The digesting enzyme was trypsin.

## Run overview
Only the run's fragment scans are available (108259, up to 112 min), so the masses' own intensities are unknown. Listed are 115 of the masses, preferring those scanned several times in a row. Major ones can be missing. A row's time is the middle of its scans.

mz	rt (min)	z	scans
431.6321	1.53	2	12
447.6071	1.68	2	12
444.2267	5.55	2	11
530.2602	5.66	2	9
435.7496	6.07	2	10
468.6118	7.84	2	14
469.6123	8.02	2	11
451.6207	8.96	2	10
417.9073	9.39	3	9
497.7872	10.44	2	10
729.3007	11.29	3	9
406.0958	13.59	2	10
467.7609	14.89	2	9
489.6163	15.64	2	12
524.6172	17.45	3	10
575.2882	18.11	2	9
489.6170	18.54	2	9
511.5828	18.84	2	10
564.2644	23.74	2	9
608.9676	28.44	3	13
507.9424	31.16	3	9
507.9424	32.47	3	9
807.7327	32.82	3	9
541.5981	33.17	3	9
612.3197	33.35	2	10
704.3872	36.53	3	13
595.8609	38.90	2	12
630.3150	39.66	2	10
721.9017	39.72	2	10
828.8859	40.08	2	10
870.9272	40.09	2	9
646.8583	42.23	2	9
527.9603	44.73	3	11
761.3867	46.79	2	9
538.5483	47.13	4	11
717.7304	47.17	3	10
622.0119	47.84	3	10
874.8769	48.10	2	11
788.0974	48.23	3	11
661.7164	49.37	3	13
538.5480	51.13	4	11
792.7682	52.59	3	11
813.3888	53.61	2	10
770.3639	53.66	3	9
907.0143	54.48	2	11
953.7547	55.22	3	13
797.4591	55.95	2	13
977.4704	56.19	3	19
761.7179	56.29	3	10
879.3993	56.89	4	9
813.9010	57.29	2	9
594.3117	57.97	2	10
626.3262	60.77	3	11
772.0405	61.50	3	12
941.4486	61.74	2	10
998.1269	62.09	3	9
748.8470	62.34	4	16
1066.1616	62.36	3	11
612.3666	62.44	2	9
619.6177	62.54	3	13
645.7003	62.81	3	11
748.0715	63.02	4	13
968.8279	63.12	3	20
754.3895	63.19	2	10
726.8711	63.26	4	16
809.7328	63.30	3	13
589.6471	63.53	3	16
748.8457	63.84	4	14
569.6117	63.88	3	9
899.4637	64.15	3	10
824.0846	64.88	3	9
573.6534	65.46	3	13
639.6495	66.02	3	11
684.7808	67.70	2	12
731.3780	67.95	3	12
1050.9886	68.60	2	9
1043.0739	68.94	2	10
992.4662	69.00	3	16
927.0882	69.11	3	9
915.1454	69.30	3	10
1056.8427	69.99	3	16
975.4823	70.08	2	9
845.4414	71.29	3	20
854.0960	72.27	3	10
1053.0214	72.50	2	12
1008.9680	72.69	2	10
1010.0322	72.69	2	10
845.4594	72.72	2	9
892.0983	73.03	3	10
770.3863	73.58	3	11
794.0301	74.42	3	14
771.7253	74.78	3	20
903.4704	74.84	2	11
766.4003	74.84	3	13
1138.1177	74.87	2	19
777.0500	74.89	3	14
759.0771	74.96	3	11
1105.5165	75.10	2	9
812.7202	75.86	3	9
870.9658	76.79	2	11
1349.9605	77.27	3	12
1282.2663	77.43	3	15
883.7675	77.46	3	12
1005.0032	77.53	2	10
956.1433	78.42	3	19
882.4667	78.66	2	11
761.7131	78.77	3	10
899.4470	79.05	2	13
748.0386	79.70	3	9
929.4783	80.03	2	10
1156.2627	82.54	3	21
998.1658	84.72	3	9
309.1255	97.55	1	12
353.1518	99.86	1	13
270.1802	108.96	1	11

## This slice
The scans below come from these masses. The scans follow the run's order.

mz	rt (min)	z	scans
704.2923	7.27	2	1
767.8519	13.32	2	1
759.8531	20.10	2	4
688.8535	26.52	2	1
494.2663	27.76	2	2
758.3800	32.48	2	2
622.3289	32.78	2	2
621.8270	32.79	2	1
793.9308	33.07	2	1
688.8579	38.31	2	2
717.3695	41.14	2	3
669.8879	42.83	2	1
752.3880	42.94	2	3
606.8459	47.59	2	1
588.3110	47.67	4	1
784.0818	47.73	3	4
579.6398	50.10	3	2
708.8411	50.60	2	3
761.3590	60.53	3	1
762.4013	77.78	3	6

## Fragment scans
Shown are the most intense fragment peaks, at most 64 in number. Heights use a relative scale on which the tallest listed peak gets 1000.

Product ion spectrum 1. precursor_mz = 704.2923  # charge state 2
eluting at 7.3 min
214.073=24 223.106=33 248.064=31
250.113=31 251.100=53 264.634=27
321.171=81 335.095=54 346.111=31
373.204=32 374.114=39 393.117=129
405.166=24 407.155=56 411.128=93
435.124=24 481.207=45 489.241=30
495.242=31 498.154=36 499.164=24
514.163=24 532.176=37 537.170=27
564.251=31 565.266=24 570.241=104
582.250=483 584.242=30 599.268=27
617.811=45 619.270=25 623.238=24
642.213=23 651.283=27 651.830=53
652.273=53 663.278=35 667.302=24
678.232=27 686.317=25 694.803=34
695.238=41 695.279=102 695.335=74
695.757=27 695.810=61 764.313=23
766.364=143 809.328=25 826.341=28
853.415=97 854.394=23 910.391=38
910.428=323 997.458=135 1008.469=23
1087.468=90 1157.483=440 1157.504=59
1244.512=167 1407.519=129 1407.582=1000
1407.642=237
Call: YSC(+57.02)SGSAITC(+57.02)SSK (prob. 99%)
Matched peaks: 223.11 -> a2; 251.10 -> b2; 321.17 -> y3; 373.20 -> int(SAIT); 393.12 -> b3-H2O; 411.13 -> b3; 481.21 -> y4; 498.15 -> b4; 537.17 -> b5-H2O; 564.25 -> y5-H2O; 570.24 -> y11-H2O^2; 582.25 -> y5; 642.21 -> b6; 695.24 -> b7-H2O; 695.28 -> prec-H2O^2; 695.34 -> y6; 766.36 -> y7; 826.34 -> b8; 853.42 -> y8; 910.43 -> y9; 997.46 -> y10; 1157.48 -> y11; 1244.51 -> y12; 1407.58 -> prec

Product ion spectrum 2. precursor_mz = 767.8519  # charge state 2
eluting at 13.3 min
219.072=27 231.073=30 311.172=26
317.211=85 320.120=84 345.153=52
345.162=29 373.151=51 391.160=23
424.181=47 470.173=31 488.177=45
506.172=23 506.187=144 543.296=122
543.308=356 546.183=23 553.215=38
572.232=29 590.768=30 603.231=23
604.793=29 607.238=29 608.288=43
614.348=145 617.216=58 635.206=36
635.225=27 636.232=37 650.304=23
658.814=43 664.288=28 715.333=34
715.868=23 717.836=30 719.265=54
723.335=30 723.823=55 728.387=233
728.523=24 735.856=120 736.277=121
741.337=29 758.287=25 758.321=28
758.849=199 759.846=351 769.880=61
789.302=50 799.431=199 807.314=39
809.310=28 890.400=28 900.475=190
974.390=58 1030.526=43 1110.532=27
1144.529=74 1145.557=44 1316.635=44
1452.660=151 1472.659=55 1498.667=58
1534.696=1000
Call: AM(+15.99)TADETANAPEGIK (prob. 99%)
Matched peaks: 317.21 -> y3; 320.12 -> b3; 373.15 -> b4-H2O; 391.16 -> b4; 488.18 -> b5-H2O; 506.19 -> b5; 543.31 -> y5; 607.24 -> a6; 608.29 -> y12^2; 614.35 -> y6; 617.22 -> b6-H2O; 635.23 -> b6; 650.30 -> y13-NH3^2; 658.81 -> y13^2; 723.34 -> y14-H2O^2; 723.82 -> y14-NH3^2; 728.39 -> y7; 735.86 -> prec-CH4SO^2; 736.28 -> b7; 758.85 -> prec-H2O^2; 789.30 -> b8-H2O; 799.43 -> y8; 807.31 -> b8; 900.48 -> y9; 974.39 -> b10-H2O; 1144.53 -> y11; 1316.64 -> y13; 1534.70 -> prec

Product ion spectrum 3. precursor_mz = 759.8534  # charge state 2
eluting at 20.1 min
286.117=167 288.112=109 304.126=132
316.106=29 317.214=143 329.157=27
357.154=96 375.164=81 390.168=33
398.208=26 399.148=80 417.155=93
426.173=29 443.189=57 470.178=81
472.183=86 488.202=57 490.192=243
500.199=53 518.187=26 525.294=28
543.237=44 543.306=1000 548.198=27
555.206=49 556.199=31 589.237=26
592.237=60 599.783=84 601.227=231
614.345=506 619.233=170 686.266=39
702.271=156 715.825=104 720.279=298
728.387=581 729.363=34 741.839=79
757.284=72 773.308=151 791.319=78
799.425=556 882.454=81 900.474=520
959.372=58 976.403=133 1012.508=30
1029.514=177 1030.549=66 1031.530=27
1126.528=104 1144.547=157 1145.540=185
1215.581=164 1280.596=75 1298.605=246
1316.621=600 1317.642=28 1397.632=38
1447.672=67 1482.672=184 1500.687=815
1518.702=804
Compared with scan 2, this peptide measures about 16.00 Da lighter. The peaks in common include scan 2's y3, y5, y6, y7, y8, y9, y11 and y13. Shifted by that mass: scan 2's b3 to 304.13, b4 to 375.16, b5 to 490.19, b6 to 619.23, b7 to 720.28.
Call: AMTADETANAPEGIK (prob. 99%)
Matched peaks: 286.12 -> b3-H2O; 304.13 -> b3; 317.21 -> y3; 357.15 -> b4-H2O; 375.16 -> b4; 417.16 -> int(TADE); 472.18 -> b5-H2O; 490.19 -> b5; 525.29 -> y5-H2O; 543.31 -> y5; 599.78 -> y12-NH3^2; 601.23 -> b6-H2O; 614.35 -> y6; 619.23 -> b6; 702.27 -> b7-H2O; 715.83 -> y14-NH3^2; 720.28 -> b7; 728.39 -> y7; 773.31 -> b8-H2O; 791.32 -> b8; 799.43 -> y8; 882.45 -> y9-H2O; 900.47 -> y9; 959.37 -> b10-NH3; 976.40 -> b10; 1029.51 -> y10; 1126.53 -> y11-H2O; 1144.55 -> y11; 1145.54 -> y11 iso1; 1215.58 -> y12; 1298.61 -> y13-H2O; 1316.62 -> y13; 1447.67 -> y14; 1518.70 -> prec

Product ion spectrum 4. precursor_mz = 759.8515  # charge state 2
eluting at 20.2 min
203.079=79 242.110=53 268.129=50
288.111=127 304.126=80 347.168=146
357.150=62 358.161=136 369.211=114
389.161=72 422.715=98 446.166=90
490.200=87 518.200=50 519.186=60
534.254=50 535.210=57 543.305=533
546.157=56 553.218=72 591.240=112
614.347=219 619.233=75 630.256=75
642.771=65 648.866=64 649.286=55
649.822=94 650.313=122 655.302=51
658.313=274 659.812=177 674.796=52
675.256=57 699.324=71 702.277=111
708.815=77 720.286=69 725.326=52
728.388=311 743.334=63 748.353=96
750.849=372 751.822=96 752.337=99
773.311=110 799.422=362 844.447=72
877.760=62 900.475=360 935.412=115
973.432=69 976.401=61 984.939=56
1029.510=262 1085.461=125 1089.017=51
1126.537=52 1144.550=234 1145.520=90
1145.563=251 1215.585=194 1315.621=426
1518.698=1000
The same precursor as scan 3 and at about the same time. Shared peaks include that scan's y5, y6, y7, y8, y9, y10, y11 and y12.
Call: AMTADETANAPEGIK (prob. 99%)
Matched peaks: 490.20 -> b5; 543.31 -> y5; 591.24 -> a6; 614.35 -> y6; 619.23 -> b6; 649.82 -> y13-H2O^2; 650.31 -> y13-NH3^2; 702.28 -> b7-H2O; 720.29 -> b7; 728.39 -> y7; 750.85 -> prec-H2O^2; 773.31 -> b8-H2O; 799.42 -> y8; 900.48 -> y9; 976.40 -> b10; 1029.51 -> y10; 1126.54 -> y11-H2O; 1144.55 -> y11; 1145.56 -> y11 iso1; 1215.59 -> y12; 1518.70 -> prec

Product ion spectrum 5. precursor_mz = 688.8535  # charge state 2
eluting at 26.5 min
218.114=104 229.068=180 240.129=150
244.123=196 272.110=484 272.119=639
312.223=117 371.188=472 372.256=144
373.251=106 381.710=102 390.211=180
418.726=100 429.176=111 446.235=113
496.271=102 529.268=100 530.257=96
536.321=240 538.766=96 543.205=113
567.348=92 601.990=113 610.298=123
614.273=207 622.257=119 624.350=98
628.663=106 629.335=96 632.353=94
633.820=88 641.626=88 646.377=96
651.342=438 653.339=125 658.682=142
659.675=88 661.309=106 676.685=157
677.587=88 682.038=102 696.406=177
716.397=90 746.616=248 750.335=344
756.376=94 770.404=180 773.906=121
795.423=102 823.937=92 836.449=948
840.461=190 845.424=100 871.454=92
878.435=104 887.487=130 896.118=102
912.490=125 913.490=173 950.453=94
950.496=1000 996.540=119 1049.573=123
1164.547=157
Call: VIVDTVEGGQMTK (prob. 90%)
Matched peaks: 312.22 -> b3; 750.34 -> y7; 795.42 -> b8-H2O; 950.45 -> y9; 1164.55 -> y11

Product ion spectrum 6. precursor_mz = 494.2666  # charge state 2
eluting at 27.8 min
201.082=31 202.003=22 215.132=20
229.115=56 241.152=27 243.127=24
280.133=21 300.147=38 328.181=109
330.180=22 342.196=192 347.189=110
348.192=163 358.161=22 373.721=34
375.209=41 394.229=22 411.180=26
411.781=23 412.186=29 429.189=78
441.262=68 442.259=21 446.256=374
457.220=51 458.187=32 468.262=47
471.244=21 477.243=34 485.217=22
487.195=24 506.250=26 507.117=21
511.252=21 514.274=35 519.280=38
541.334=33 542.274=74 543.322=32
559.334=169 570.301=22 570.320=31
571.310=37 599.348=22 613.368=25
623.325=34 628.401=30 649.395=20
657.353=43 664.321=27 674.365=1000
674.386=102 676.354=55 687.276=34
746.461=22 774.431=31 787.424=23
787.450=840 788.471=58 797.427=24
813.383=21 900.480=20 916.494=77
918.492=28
Call: AELDLVEAK (prob. 99%)
Matched peaks: 201.08 -> b2; 229.12 -> int(LD); 328.18 -> int(DLV); 342.20 -> int(LDL); 347.19 -> y3; 394.23 -> y7^2; 411.18 -> b4-H2O; 429.19 -> b4; 446.26 -> y4; 541.33 -> y5-H2O; 542.27 -> b5; 559.33 -> y5; 623.33 -> b6-H2O; 657.35 -> y6-NH3; 674.37 -> y6; 787.45 -> y7; 916.49 -> y8

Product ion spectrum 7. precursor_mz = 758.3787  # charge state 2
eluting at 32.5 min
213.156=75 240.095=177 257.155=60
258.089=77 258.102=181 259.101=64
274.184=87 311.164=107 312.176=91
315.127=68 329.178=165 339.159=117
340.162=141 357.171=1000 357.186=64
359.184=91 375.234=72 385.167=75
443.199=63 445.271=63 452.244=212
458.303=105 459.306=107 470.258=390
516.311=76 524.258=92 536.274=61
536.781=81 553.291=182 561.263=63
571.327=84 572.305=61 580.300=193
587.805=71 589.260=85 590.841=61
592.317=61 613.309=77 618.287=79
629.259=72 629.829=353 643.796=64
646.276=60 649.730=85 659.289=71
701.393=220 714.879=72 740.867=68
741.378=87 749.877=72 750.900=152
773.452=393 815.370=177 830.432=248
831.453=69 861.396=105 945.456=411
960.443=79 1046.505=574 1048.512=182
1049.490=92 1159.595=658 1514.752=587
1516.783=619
Call: EGAVITDENEAIVR (prob. 99%)
Matched peaks: 240.10 -> b3-H2O; 257.16 -> y2-NH3; 258.10 -> b3; 274.18 -> y2; 315.13 -> int(NEA); 329.18 -> a4; 339.16 -> b4-H2O; 357.17 -> b4; 452.24 -> b5-H2O; 458.30 -> y4; 470.26 -> b5; 553.29 -> b6-H2O; 580.30 -> y10^2; 629.83 -> y11^2; 701.39 -> y6; 749.88 -> prec-NH3^2; 815.37 -> b8; 830.43 -> y7; 945.46 -> y8; 1046.51 -> y9; 1159.60 -> y10

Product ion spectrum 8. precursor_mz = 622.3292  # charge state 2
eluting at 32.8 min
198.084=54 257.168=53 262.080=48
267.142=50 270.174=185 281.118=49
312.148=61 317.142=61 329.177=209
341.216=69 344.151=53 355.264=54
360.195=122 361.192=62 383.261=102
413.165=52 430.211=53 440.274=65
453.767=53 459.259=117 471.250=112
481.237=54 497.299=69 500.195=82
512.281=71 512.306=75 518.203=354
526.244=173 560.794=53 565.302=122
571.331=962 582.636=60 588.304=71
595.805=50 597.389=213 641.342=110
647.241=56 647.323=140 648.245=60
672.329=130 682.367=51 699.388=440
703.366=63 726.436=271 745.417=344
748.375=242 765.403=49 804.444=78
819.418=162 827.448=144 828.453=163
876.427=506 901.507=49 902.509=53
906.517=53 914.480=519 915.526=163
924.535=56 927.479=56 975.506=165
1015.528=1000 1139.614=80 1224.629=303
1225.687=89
Call: NLTSQQPLWR selected as M+1 (prob. 99%)
Matched peaks: 317.14 -> int(TSQ); 329.18 -> b3; 361.19 -> y2; 571.33 -> y4; 672.33 -> b6; 682.37 -> y5-NH3; 699.39 -> y5; 827.45 -> y6; 828.45 -> y6 iso1; 914.48 -> y7; 1015.53 -> y8

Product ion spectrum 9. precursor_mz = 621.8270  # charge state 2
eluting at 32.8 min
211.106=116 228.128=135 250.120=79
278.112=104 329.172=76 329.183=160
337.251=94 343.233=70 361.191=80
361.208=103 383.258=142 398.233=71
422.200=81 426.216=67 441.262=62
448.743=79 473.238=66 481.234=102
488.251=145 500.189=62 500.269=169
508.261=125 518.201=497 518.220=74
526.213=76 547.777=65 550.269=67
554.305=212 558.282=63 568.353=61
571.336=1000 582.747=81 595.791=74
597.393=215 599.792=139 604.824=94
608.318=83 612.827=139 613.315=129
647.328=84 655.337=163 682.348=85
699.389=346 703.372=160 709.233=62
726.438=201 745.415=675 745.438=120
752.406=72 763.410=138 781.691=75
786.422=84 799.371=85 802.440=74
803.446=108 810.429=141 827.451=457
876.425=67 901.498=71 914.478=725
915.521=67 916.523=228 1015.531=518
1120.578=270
Call: NLTSQQPLWR (prob. 99%)
Matched peaks: 211.11 -> b2-NH3; 329.18 -> b3; 448.74 -> y7-H2O^2; 508.26 -> y8^2; 554.31 -> y4-NH3; 571.34 -> y4; 612.83 -> prec-H2O^2; 613.32 -> prec-NH3^2; 699.39 -> y5; 810.43 -> y6-NH3; 827.45 -> y6; 914.48 -> y7; 1015.53 -> y8

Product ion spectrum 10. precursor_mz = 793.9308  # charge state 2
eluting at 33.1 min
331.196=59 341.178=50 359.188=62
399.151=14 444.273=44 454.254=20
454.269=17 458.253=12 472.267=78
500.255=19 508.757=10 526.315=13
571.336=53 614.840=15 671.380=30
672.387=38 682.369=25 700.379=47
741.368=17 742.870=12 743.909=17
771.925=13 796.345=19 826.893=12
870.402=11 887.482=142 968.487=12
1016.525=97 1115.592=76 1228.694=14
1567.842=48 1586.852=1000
Call: TGSLIVEPDADTLKK (prob. 90%)
Matched peaks: 331.20 -> a4; 341.18 -> b4-H2O; 359.19 -> b4; 399.15 -> int(PDAD); 454.27 -> b5-H2O; 472.27 -> b5; 500.26 -> y9-NH3^2; 508.76 -> y9^2; 571.34 -> b6; 614.84 -> y11^2; 671.38 -> y12^2; 672.39 -> a7; 682.37 -> b7-H2O; 700.38 -> b7; 887.48 -> y8; 1016.53 -> y9; 1115.59 -> y10; 1228.69 -> y11; 1586.85 -> prec

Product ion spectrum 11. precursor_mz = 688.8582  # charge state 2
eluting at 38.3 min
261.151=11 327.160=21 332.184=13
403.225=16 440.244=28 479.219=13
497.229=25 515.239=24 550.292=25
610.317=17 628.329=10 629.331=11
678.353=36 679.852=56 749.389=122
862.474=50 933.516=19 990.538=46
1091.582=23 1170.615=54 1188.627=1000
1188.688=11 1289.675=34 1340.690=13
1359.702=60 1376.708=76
Call: STPTGAIAQFAAGGK (prob. 99%)
Matched peaks: 261.15 -> y3; 332.18 -> y4; 403.23 -> y5; 497.23 -> b6-H2O; 515.24 -> b6; 550.29 -> y6; 610.32 -> b7-H2O; 628.33 -> b7; 678.35 -> y7; 679.85 -> prec-H2O^2; 749.39 -> y8; 862.47 -> y9; 933.52 -> y10; 990.54 -> y11; 1091.58 -> y12; 1170.62 -> y13-H2O; 1188.63 -> y13; 1289.68 -> y14; 1376.71 -> prec

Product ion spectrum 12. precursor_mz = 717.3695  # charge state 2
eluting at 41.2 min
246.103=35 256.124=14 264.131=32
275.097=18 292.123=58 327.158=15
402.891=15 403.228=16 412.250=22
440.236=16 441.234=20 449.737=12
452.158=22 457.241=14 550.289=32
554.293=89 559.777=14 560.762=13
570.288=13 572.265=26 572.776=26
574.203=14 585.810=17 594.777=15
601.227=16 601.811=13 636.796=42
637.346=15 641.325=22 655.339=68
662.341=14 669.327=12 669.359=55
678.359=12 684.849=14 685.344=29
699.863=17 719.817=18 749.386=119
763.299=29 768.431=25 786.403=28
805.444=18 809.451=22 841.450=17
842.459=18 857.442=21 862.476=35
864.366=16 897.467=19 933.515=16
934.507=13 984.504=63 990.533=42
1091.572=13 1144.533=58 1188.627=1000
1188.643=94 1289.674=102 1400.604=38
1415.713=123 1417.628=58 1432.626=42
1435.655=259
Compared with scan 11, this peptide measures about 57.02 Da heavier. The peaks in common include that scan's y7, y8, y9, y10, y11, y12, y13 and y14. Moved by the same mass: that scan's b6 to 572.27, b7 to 685.34.
Call: (+57.02)-STPTGAIAQFAAGGK (prob. 90%)
Matched peaks: 403.23 -> y5; 550.29 -> y6; 572.27 -> b6; 585.81 -> y13-H2O^2; 678.36 -> y7; 685.34 -> b7; 749.39 -> y8; 862.48 -> y9; 933.52 -> y10; 990.53 -> y11; 1091.57 -> y12; 1188.64 -> y13; 1289.67 -> y14

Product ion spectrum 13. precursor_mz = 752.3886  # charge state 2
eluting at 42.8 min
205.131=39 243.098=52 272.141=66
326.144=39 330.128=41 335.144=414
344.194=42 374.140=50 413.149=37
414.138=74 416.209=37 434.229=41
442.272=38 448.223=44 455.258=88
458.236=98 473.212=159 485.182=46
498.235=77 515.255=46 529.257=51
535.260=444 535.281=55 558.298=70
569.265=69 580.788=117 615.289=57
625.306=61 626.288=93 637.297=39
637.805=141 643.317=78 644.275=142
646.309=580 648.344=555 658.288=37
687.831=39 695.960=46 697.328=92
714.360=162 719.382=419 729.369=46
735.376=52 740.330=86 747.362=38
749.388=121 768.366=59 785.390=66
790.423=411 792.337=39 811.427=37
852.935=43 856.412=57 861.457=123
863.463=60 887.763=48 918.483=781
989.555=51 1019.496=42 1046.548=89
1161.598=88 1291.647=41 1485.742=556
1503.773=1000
Call: IVMNGAGAAAISIC(+57.02)R (prob. 99%)
Matched peaks: 335.14 -> y2; 344.19 -> b3; 448.22 -> y3; 458.24 -> b4; 498.24 -> b5-NH3; 515.26 -> b5; 535.26 -> y4; 569.27 -> b6-NH3; 580.79 -> y12^2; 625.31 -> b7-H2O; 626.29 -> b7-NH3; 637.30 -> y13-H2O^2; 637.81 -> y13-NH3^2; 643.32 -> b7; 646.31 -> y13^2; 648.34 -> y5; 697.33 -> b8-NH3; 714.36 -> b8; 719.38 -> y6; 768.37 -> b9-NH3; 785.39 -> b9; 790.42 -> y7; 856.41 -> b10; 861.46 -> y8; 918.48 -> y9; 1046.55 -> y11; 1291.65 -> y13; 1503.77 -> prec

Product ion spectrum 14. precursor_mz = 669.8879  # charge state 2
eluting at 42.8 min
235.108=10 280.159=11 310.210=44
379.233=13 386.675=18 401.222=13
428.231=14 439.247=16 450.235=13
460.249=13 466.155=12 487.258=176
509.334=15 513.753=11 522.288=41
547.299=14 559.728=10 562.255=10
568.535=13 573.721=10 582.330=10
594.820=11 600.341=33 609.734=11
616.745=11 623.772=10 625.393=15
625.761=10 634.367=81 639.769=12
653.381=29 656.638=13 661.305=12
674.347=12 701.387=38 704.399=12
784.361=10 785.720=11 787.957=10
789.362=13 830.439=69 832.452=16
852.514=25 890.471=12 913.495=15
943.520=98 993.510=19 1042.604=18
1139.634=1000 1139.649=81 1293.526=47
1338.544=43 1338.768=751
Call: AKPVLETLPGWK (prob. 99%)
Matched peaks: 280.16 -> b3-NH3; 310.21 -> int(PVL); 379.23 -> b4-NH3; 487.26 -> y4; 509.33 -> b5; 600.34 -> y5; 634.37 -> y11^2; 653.38 -> int(PVLETL); 701.39 -> y6; 830.44 -> y7; 852.51 -> b8; 943.52 -> y8; 1042.60 -> y9; 1139.65 -> y10; 1338.77 -> prec

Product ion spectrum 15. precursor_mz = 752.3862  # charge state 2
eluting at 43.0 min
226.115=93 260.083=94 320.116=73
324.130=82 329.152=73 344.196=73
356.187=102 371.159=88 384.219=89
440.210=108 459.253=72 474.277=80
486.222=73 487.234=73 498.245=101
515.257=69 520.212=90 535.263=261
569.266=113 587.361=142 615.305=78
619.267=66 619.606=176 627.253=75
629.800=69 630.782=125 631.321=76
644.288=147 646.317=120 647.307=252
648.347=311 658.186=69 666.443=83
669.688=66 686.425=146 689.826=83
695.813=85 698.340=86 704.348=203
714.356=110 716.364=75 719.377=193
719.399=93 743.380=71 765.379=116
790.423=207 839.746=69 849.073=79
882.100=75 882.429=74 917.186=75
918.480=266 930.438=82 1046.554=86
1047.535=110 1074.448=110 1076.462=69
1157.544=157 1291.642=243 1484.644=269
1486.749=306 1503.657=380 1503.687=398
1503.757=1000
The same precursor as scan 13 and at about the same time. Recurring here: scan 13's y4, y5, y6, y7, y9, y11, y13 and y13^2.
Call: IVMNGAGAAAISIC(+57.02)R (prob. 99%)
Matched peaks: 344.20 -> b3; 498.25 -> b5-NH3; 515.26 -> b5; 535.26 -> y4; 569.27 -> b6-NH3; 631.32 -> y5-NH3; 646.32 -> y13^2; 648.35 -> y5; 714.36 -> b8; 719.38 -> y6; 743.38 -> prec-H2O^2; 790.42 -> y7; 918.48 -> y9; 1046.55 -> y11; 1291.64 -> y13

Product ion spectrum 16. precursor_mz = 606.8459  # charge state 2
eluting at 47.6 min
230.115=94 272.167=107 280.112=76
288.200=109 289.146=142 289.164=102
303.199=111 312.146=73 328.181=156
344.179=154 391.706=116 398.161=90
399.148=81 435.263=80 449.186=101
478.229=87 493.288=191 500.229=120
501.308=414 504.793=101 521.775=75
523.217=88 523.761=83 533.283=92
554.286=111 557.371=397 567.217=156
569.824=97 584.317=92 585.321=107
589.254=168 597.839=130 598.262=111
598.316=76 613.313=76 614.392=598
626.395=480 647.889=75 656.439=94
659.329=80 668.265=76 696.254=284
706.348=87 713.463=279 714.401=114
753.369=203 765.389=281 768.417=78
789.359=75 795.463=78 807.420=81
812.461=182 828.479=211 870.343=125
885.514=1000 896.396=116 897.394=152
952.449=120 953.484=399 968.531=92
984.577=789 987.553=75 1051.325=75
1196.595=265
Call: VEVGDVILVNR (prob. 99%)
Matched peaks: 289.16 -> y2; 328.18 -> b3; 500.23 -> b5; 501.31 -> y4; 597.84 -> prec-H2O^2; 614.39 -> y5; 713.46 -> y6; 828.48 -> y7; 885.51 -> y8; 984.58 -> y9

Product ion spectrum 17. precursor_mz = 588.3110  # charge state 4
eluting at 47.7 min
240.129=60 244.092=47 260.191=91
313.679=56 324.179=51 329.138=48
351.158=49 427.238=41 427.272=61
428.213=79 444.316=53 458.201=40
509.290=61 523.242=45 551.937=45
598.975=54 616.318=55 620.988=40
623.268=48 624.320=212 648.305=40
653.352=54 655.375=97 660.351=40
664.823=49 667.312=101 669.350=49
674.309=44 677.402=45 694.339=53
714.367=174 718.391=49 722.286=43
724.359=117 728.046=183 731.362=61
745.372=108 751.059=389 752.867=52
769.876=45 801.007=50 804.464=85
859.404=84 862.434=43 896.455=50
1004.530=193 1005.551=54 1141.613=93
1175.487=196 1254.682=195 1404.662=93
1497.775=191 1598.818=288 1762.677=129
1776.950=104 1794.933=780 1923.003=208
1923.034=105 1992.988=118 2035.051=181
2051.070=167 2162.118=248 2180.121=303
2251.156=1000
Call: VAEQKPVTAGDLHAEGAMTALLK (prob. 99%)
Matched peaks: 244.09 -> int(AGD); 260.19 -> y2; 427.24 -> b8^2; 428.21 -> b4; 444.32 -> y4; 598.98 -> y18^3; 653.35 -> b6; 751.06 -> y22^3; 804.46 -> y8; 1004.53 -> y10; 1141.61 -> y11; 1254.68 -> y12; 1497.78 -> y15; 1598.82 -> y16; 1776.95 -> y18-H2O; 1794.93 -> y18; 1923.03 -> y19; 2051.07 -> y20; 2162.12 -> y21-H2O; 2180.12 -> y21; 2251.16 -> y22

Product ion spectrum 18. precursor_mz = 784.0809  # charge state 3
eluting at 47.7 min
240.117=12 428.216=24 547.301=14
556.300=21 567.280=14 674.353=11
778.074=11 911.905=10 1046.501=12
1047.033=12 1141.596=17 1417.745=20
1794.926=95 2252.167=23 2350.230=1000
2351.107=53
The same neutral mass as scan 17, in a different charge state and at about the same time. The peaks in common include scan 17's b4, y11 and y18.
Call: VAEQKPVTAGDLHAEGAMTALLK (prob. 60%) / another sequence or form (prob. 40%)
Matched peaks: 428.22 -> b4; 556.30 -> b5; 778.07 -> prec-H2O^3; 1141.60 -> y11; 1417.75 -> b14; 1794.93 -> y18; 2350.23 -> prec

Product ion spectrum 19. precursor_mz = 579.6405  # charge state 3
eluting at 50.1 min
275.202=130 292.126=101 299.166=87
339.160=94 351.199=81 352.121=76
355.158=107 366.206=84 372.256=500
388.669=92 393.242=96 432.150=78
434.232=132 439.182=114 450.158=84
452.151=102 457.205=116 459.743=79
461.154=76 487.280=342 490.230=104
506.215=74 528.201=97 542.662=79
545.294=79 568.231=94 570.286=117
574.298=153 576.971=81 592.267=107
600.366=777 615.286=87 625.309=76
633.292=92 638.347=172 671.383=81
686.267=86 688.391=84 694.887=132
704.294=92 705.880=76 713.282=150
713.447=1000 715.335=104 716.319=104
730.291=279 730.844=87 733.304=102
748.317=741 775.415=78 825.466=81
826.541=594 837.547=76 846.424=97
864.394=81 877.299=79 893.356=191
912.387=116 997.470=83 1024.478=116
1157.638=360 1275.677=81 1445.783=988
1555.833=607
Call: YQGLGNDYLILDPKK (prob. 99%)
Matched peaks: 275.20 -> y2; 292.13 -> b2; 299.17 -> int(QGL); 372.26 -> y3; 450.16 -> int(GNDY); 487.28 -> y4; 506.22 -> int(NDYL); 600.37 -> y5; 615.29 -> b6-H2O; 633.29 -> b6; 638.35 -> y11^2; 694.89 -> y12^2; 713.45 -> y6; 748.32 -> b7; 1275.68 -> y11; 1445.78 -> y13; 1555.83 -> y14-H2O

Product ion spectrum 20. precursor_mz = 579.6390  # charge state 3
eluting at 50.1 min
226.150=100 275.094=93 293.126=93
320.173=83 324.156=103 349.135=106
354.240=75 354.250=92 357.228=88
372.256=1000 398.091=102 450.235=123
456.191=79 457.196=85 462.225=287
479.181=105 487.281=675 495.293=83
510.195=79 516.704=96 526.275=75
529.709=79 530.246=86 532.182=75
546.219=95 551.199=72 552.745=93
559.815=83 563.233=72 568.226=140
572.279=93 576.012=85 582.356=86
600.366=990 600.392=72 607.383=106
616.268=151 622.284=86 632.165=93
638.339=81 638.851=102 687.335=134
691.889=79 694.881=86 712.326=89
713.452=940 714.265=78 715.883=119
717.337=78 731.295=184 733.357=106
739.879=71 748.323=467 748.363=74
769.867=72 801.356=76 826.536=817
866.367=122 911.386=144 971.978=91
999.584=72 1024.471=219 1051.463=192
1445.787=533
Same precursor as scan 19 and at about the same time. Shared peaks include scan 19's b7, y3, y4, y5, y6, y11^2, y12^2 and y13.
Call: YQGLGNDYLILDPKK (prob. 99%)
Matched peaks: 354.25 -> y3-H2O; 357.23 -> y6^2; 372.26 -> y3; 462.23 -> b4; 487.28 -> y4; 495.29 -> y8^2; 582.36 -> y5-H2O; 600.37 -> y5; 616.27 -> b6-NH3; 638.34 -> y11^2; 694.88 -> y12^2; 713.45 -> y6; 731.30 -> b7-NH3; 748.32 -> b7; 826.54 -> y7; 911.39 -> b8; 1024.47 -> b9; 1445.79 -> y13

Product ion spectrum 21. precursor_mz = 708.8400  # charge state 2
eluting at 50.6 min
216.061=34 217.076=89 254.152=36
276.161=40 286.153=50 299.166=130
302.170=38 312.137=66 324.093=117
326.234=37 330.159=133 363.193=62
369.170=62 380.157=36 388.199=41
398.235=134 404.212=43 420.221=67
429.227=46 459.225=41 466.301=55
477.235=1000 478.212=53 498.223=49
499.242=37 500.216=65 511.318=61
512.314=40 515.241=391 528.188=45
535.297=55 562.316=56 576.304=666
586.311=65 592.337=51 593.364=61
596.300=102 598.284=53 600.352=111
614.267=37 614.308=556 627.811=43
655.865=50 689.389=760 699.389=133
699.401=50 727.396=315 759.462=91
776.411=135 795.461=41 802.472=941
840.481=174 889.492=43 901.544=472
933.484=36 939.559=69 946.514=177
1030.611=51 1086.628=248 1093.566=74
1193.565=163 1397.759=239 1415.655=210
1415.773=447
Call: YC(+57.02)FGIDVGGTTVK (prob. 80%) / another sequence or form (prob. 20%)
Matched peaks: 528.19 -> b4; 562.32 -> y6; 776.41 -> y8; 889.49 -> y9; 946.51 -> y10

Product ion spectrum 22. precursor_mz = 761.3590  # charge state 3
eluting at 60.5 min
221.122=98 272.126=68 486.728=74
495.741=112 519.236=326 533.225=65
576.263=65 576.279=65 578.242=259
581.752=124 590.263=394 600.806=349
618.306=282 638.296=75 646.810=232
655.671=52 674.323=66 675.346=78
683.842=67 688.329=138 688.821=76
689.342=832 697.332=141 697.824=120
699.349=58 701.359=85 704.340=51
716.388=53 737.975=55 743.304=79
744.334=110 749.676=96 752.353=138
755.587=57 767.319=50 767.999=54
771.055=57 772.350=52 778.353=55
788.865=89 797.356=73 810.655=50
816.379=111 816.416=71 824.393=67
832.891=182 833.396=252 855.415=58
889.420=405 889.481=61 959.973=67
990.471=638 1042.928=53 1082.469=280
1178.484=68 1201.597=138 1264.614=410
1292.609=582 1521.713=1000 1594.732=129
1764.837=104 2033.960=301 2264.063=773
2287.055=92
Call: TFDDVKFDNPLTEAAVEDQK (prob. 99%)
Matched peaks: 486.73 -> y9-H2O^2; 495.74 -> y9^2; 519.24 -> y4; 533.23 -> b9-NH3^2; 578.24 -> b5; 581.75 -> b10-NH3^2; 590.26 -> b10^2; 600.81 -> y11^2; 618.31 -> y5; 638.30 -> b11-NH3^2; 646.81 -> b11^2; 688.33 -> b6-H2O; 688.82 -> b12-NH3^2; 689.34 -> y6; 697.33 -> b12^2; 788.87 -> y14^2; 832.89 -> b15^2; 833.40 -> b15^2 iso1; 889.42 -> y8; 959.97 -> y17^2; 990.47 -> y9; 1082.47 -> b9; 1264.61 -> a11; 1292.61 -> b11; 2033.96 -> y18

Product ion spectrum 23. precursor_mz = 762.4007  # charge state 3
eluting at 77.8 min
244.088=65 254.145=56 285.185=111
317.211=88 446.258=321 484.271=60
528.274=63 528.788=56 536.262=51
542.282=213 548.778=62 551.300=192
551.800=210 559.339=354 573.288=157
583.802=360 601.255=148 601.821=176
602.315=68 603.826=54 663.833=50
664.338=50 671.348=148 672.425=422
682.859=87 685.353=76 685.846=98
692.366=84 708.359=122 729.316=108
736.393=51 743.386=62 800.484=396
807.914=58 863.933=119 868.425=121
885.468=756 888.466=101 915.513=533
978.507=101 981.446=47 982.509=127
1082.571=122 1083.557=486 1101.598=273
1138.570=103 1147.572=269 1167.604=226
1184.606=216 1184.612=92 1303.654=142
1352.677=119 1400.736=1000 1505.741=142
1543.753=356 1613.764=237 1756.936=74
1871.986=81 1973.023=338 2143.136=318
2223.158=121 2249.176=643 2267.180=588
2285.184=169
Call: AAGLTDKDIPTTWDQLLEVAK (prob. 99%)
Matched peaks: 446.26 -> y4; 484.27 -> int(QLLE); 542.28 -> b11^2; 551.30 -> y9^2; 551.80 -> y9^2 iso1; 559.34 -> y5; 583.80 -> b12-H2O^2; 601.26 -> int(PTTWD); 601.82 -> y10^2; 672.43 -> y6; 685.85 -> b13^2; 692.37 -> y12-NH3^2; 729.32 -> int(PTTWDQ); 800.48 -> y7; 863.93 -> b16^2; 868.43 -> b9-NH3; 885.47 -> b9; 915.51 -> y8; 978.51 -> y17-NH3^2; 982.51 -> b10; 1083.56 -> b11; 1101.60 -> y9; 1167.60 -> b12-NH3; 1184.61 -> b12; 1352.68 -> b13-H2O; 1400.74 -> y12; 1613.76 -> b15; 1756.94 -> y15; 1871.99 -> y16; 1973.02 -> y17; 2143.14 -> y19; 2285.18 -> prec

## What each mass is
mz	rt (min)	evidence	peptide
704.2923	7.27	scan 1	YSC(+57.02)SGSAITC(+57.02)SSK
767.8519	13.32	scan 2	AM(+15.99)TADETANAPEGIK
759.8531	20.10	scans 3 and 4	AMTADETANAPEGIK
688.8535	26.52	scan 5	VIVDTVEGGQMTK
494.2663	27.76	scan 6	AELDLVEAK
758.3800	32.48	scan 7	EGAVITDENEAIVR
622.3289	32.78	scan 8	NLTSQQPLWR selected as M+1
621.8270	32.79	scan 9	NLTSQQPLWR
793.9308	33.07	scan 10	TGSLIVEPDADTLKK
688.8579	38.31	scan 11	STPTGAIAQFAAGGK
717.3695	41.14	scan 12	(+57.02)-STPTGAIAQFAAGGK
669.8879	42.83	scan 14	AKPVLETLPGWK
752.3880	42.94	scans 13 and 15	IVMNGAGAAAISIC(+57.02)R
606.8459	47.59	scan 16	VEVGDVILVNR
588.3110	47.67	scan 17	VAEQKPVTAGDLHAEGAMTALLK
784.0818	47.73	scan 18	VAEQKPVTAGDLHAEGAMTALLK (uncertain)
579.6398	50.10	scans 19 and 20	YQGLGNDYLILDPKK
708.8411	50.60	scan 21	YC(+57.02)FGIDVGGTTVK (uncertain)
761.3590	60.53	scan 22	TFDDVKFDNPLTEAAVEDQK
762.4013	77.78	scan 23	AAGLTDKDIPTTWDQLLEVAK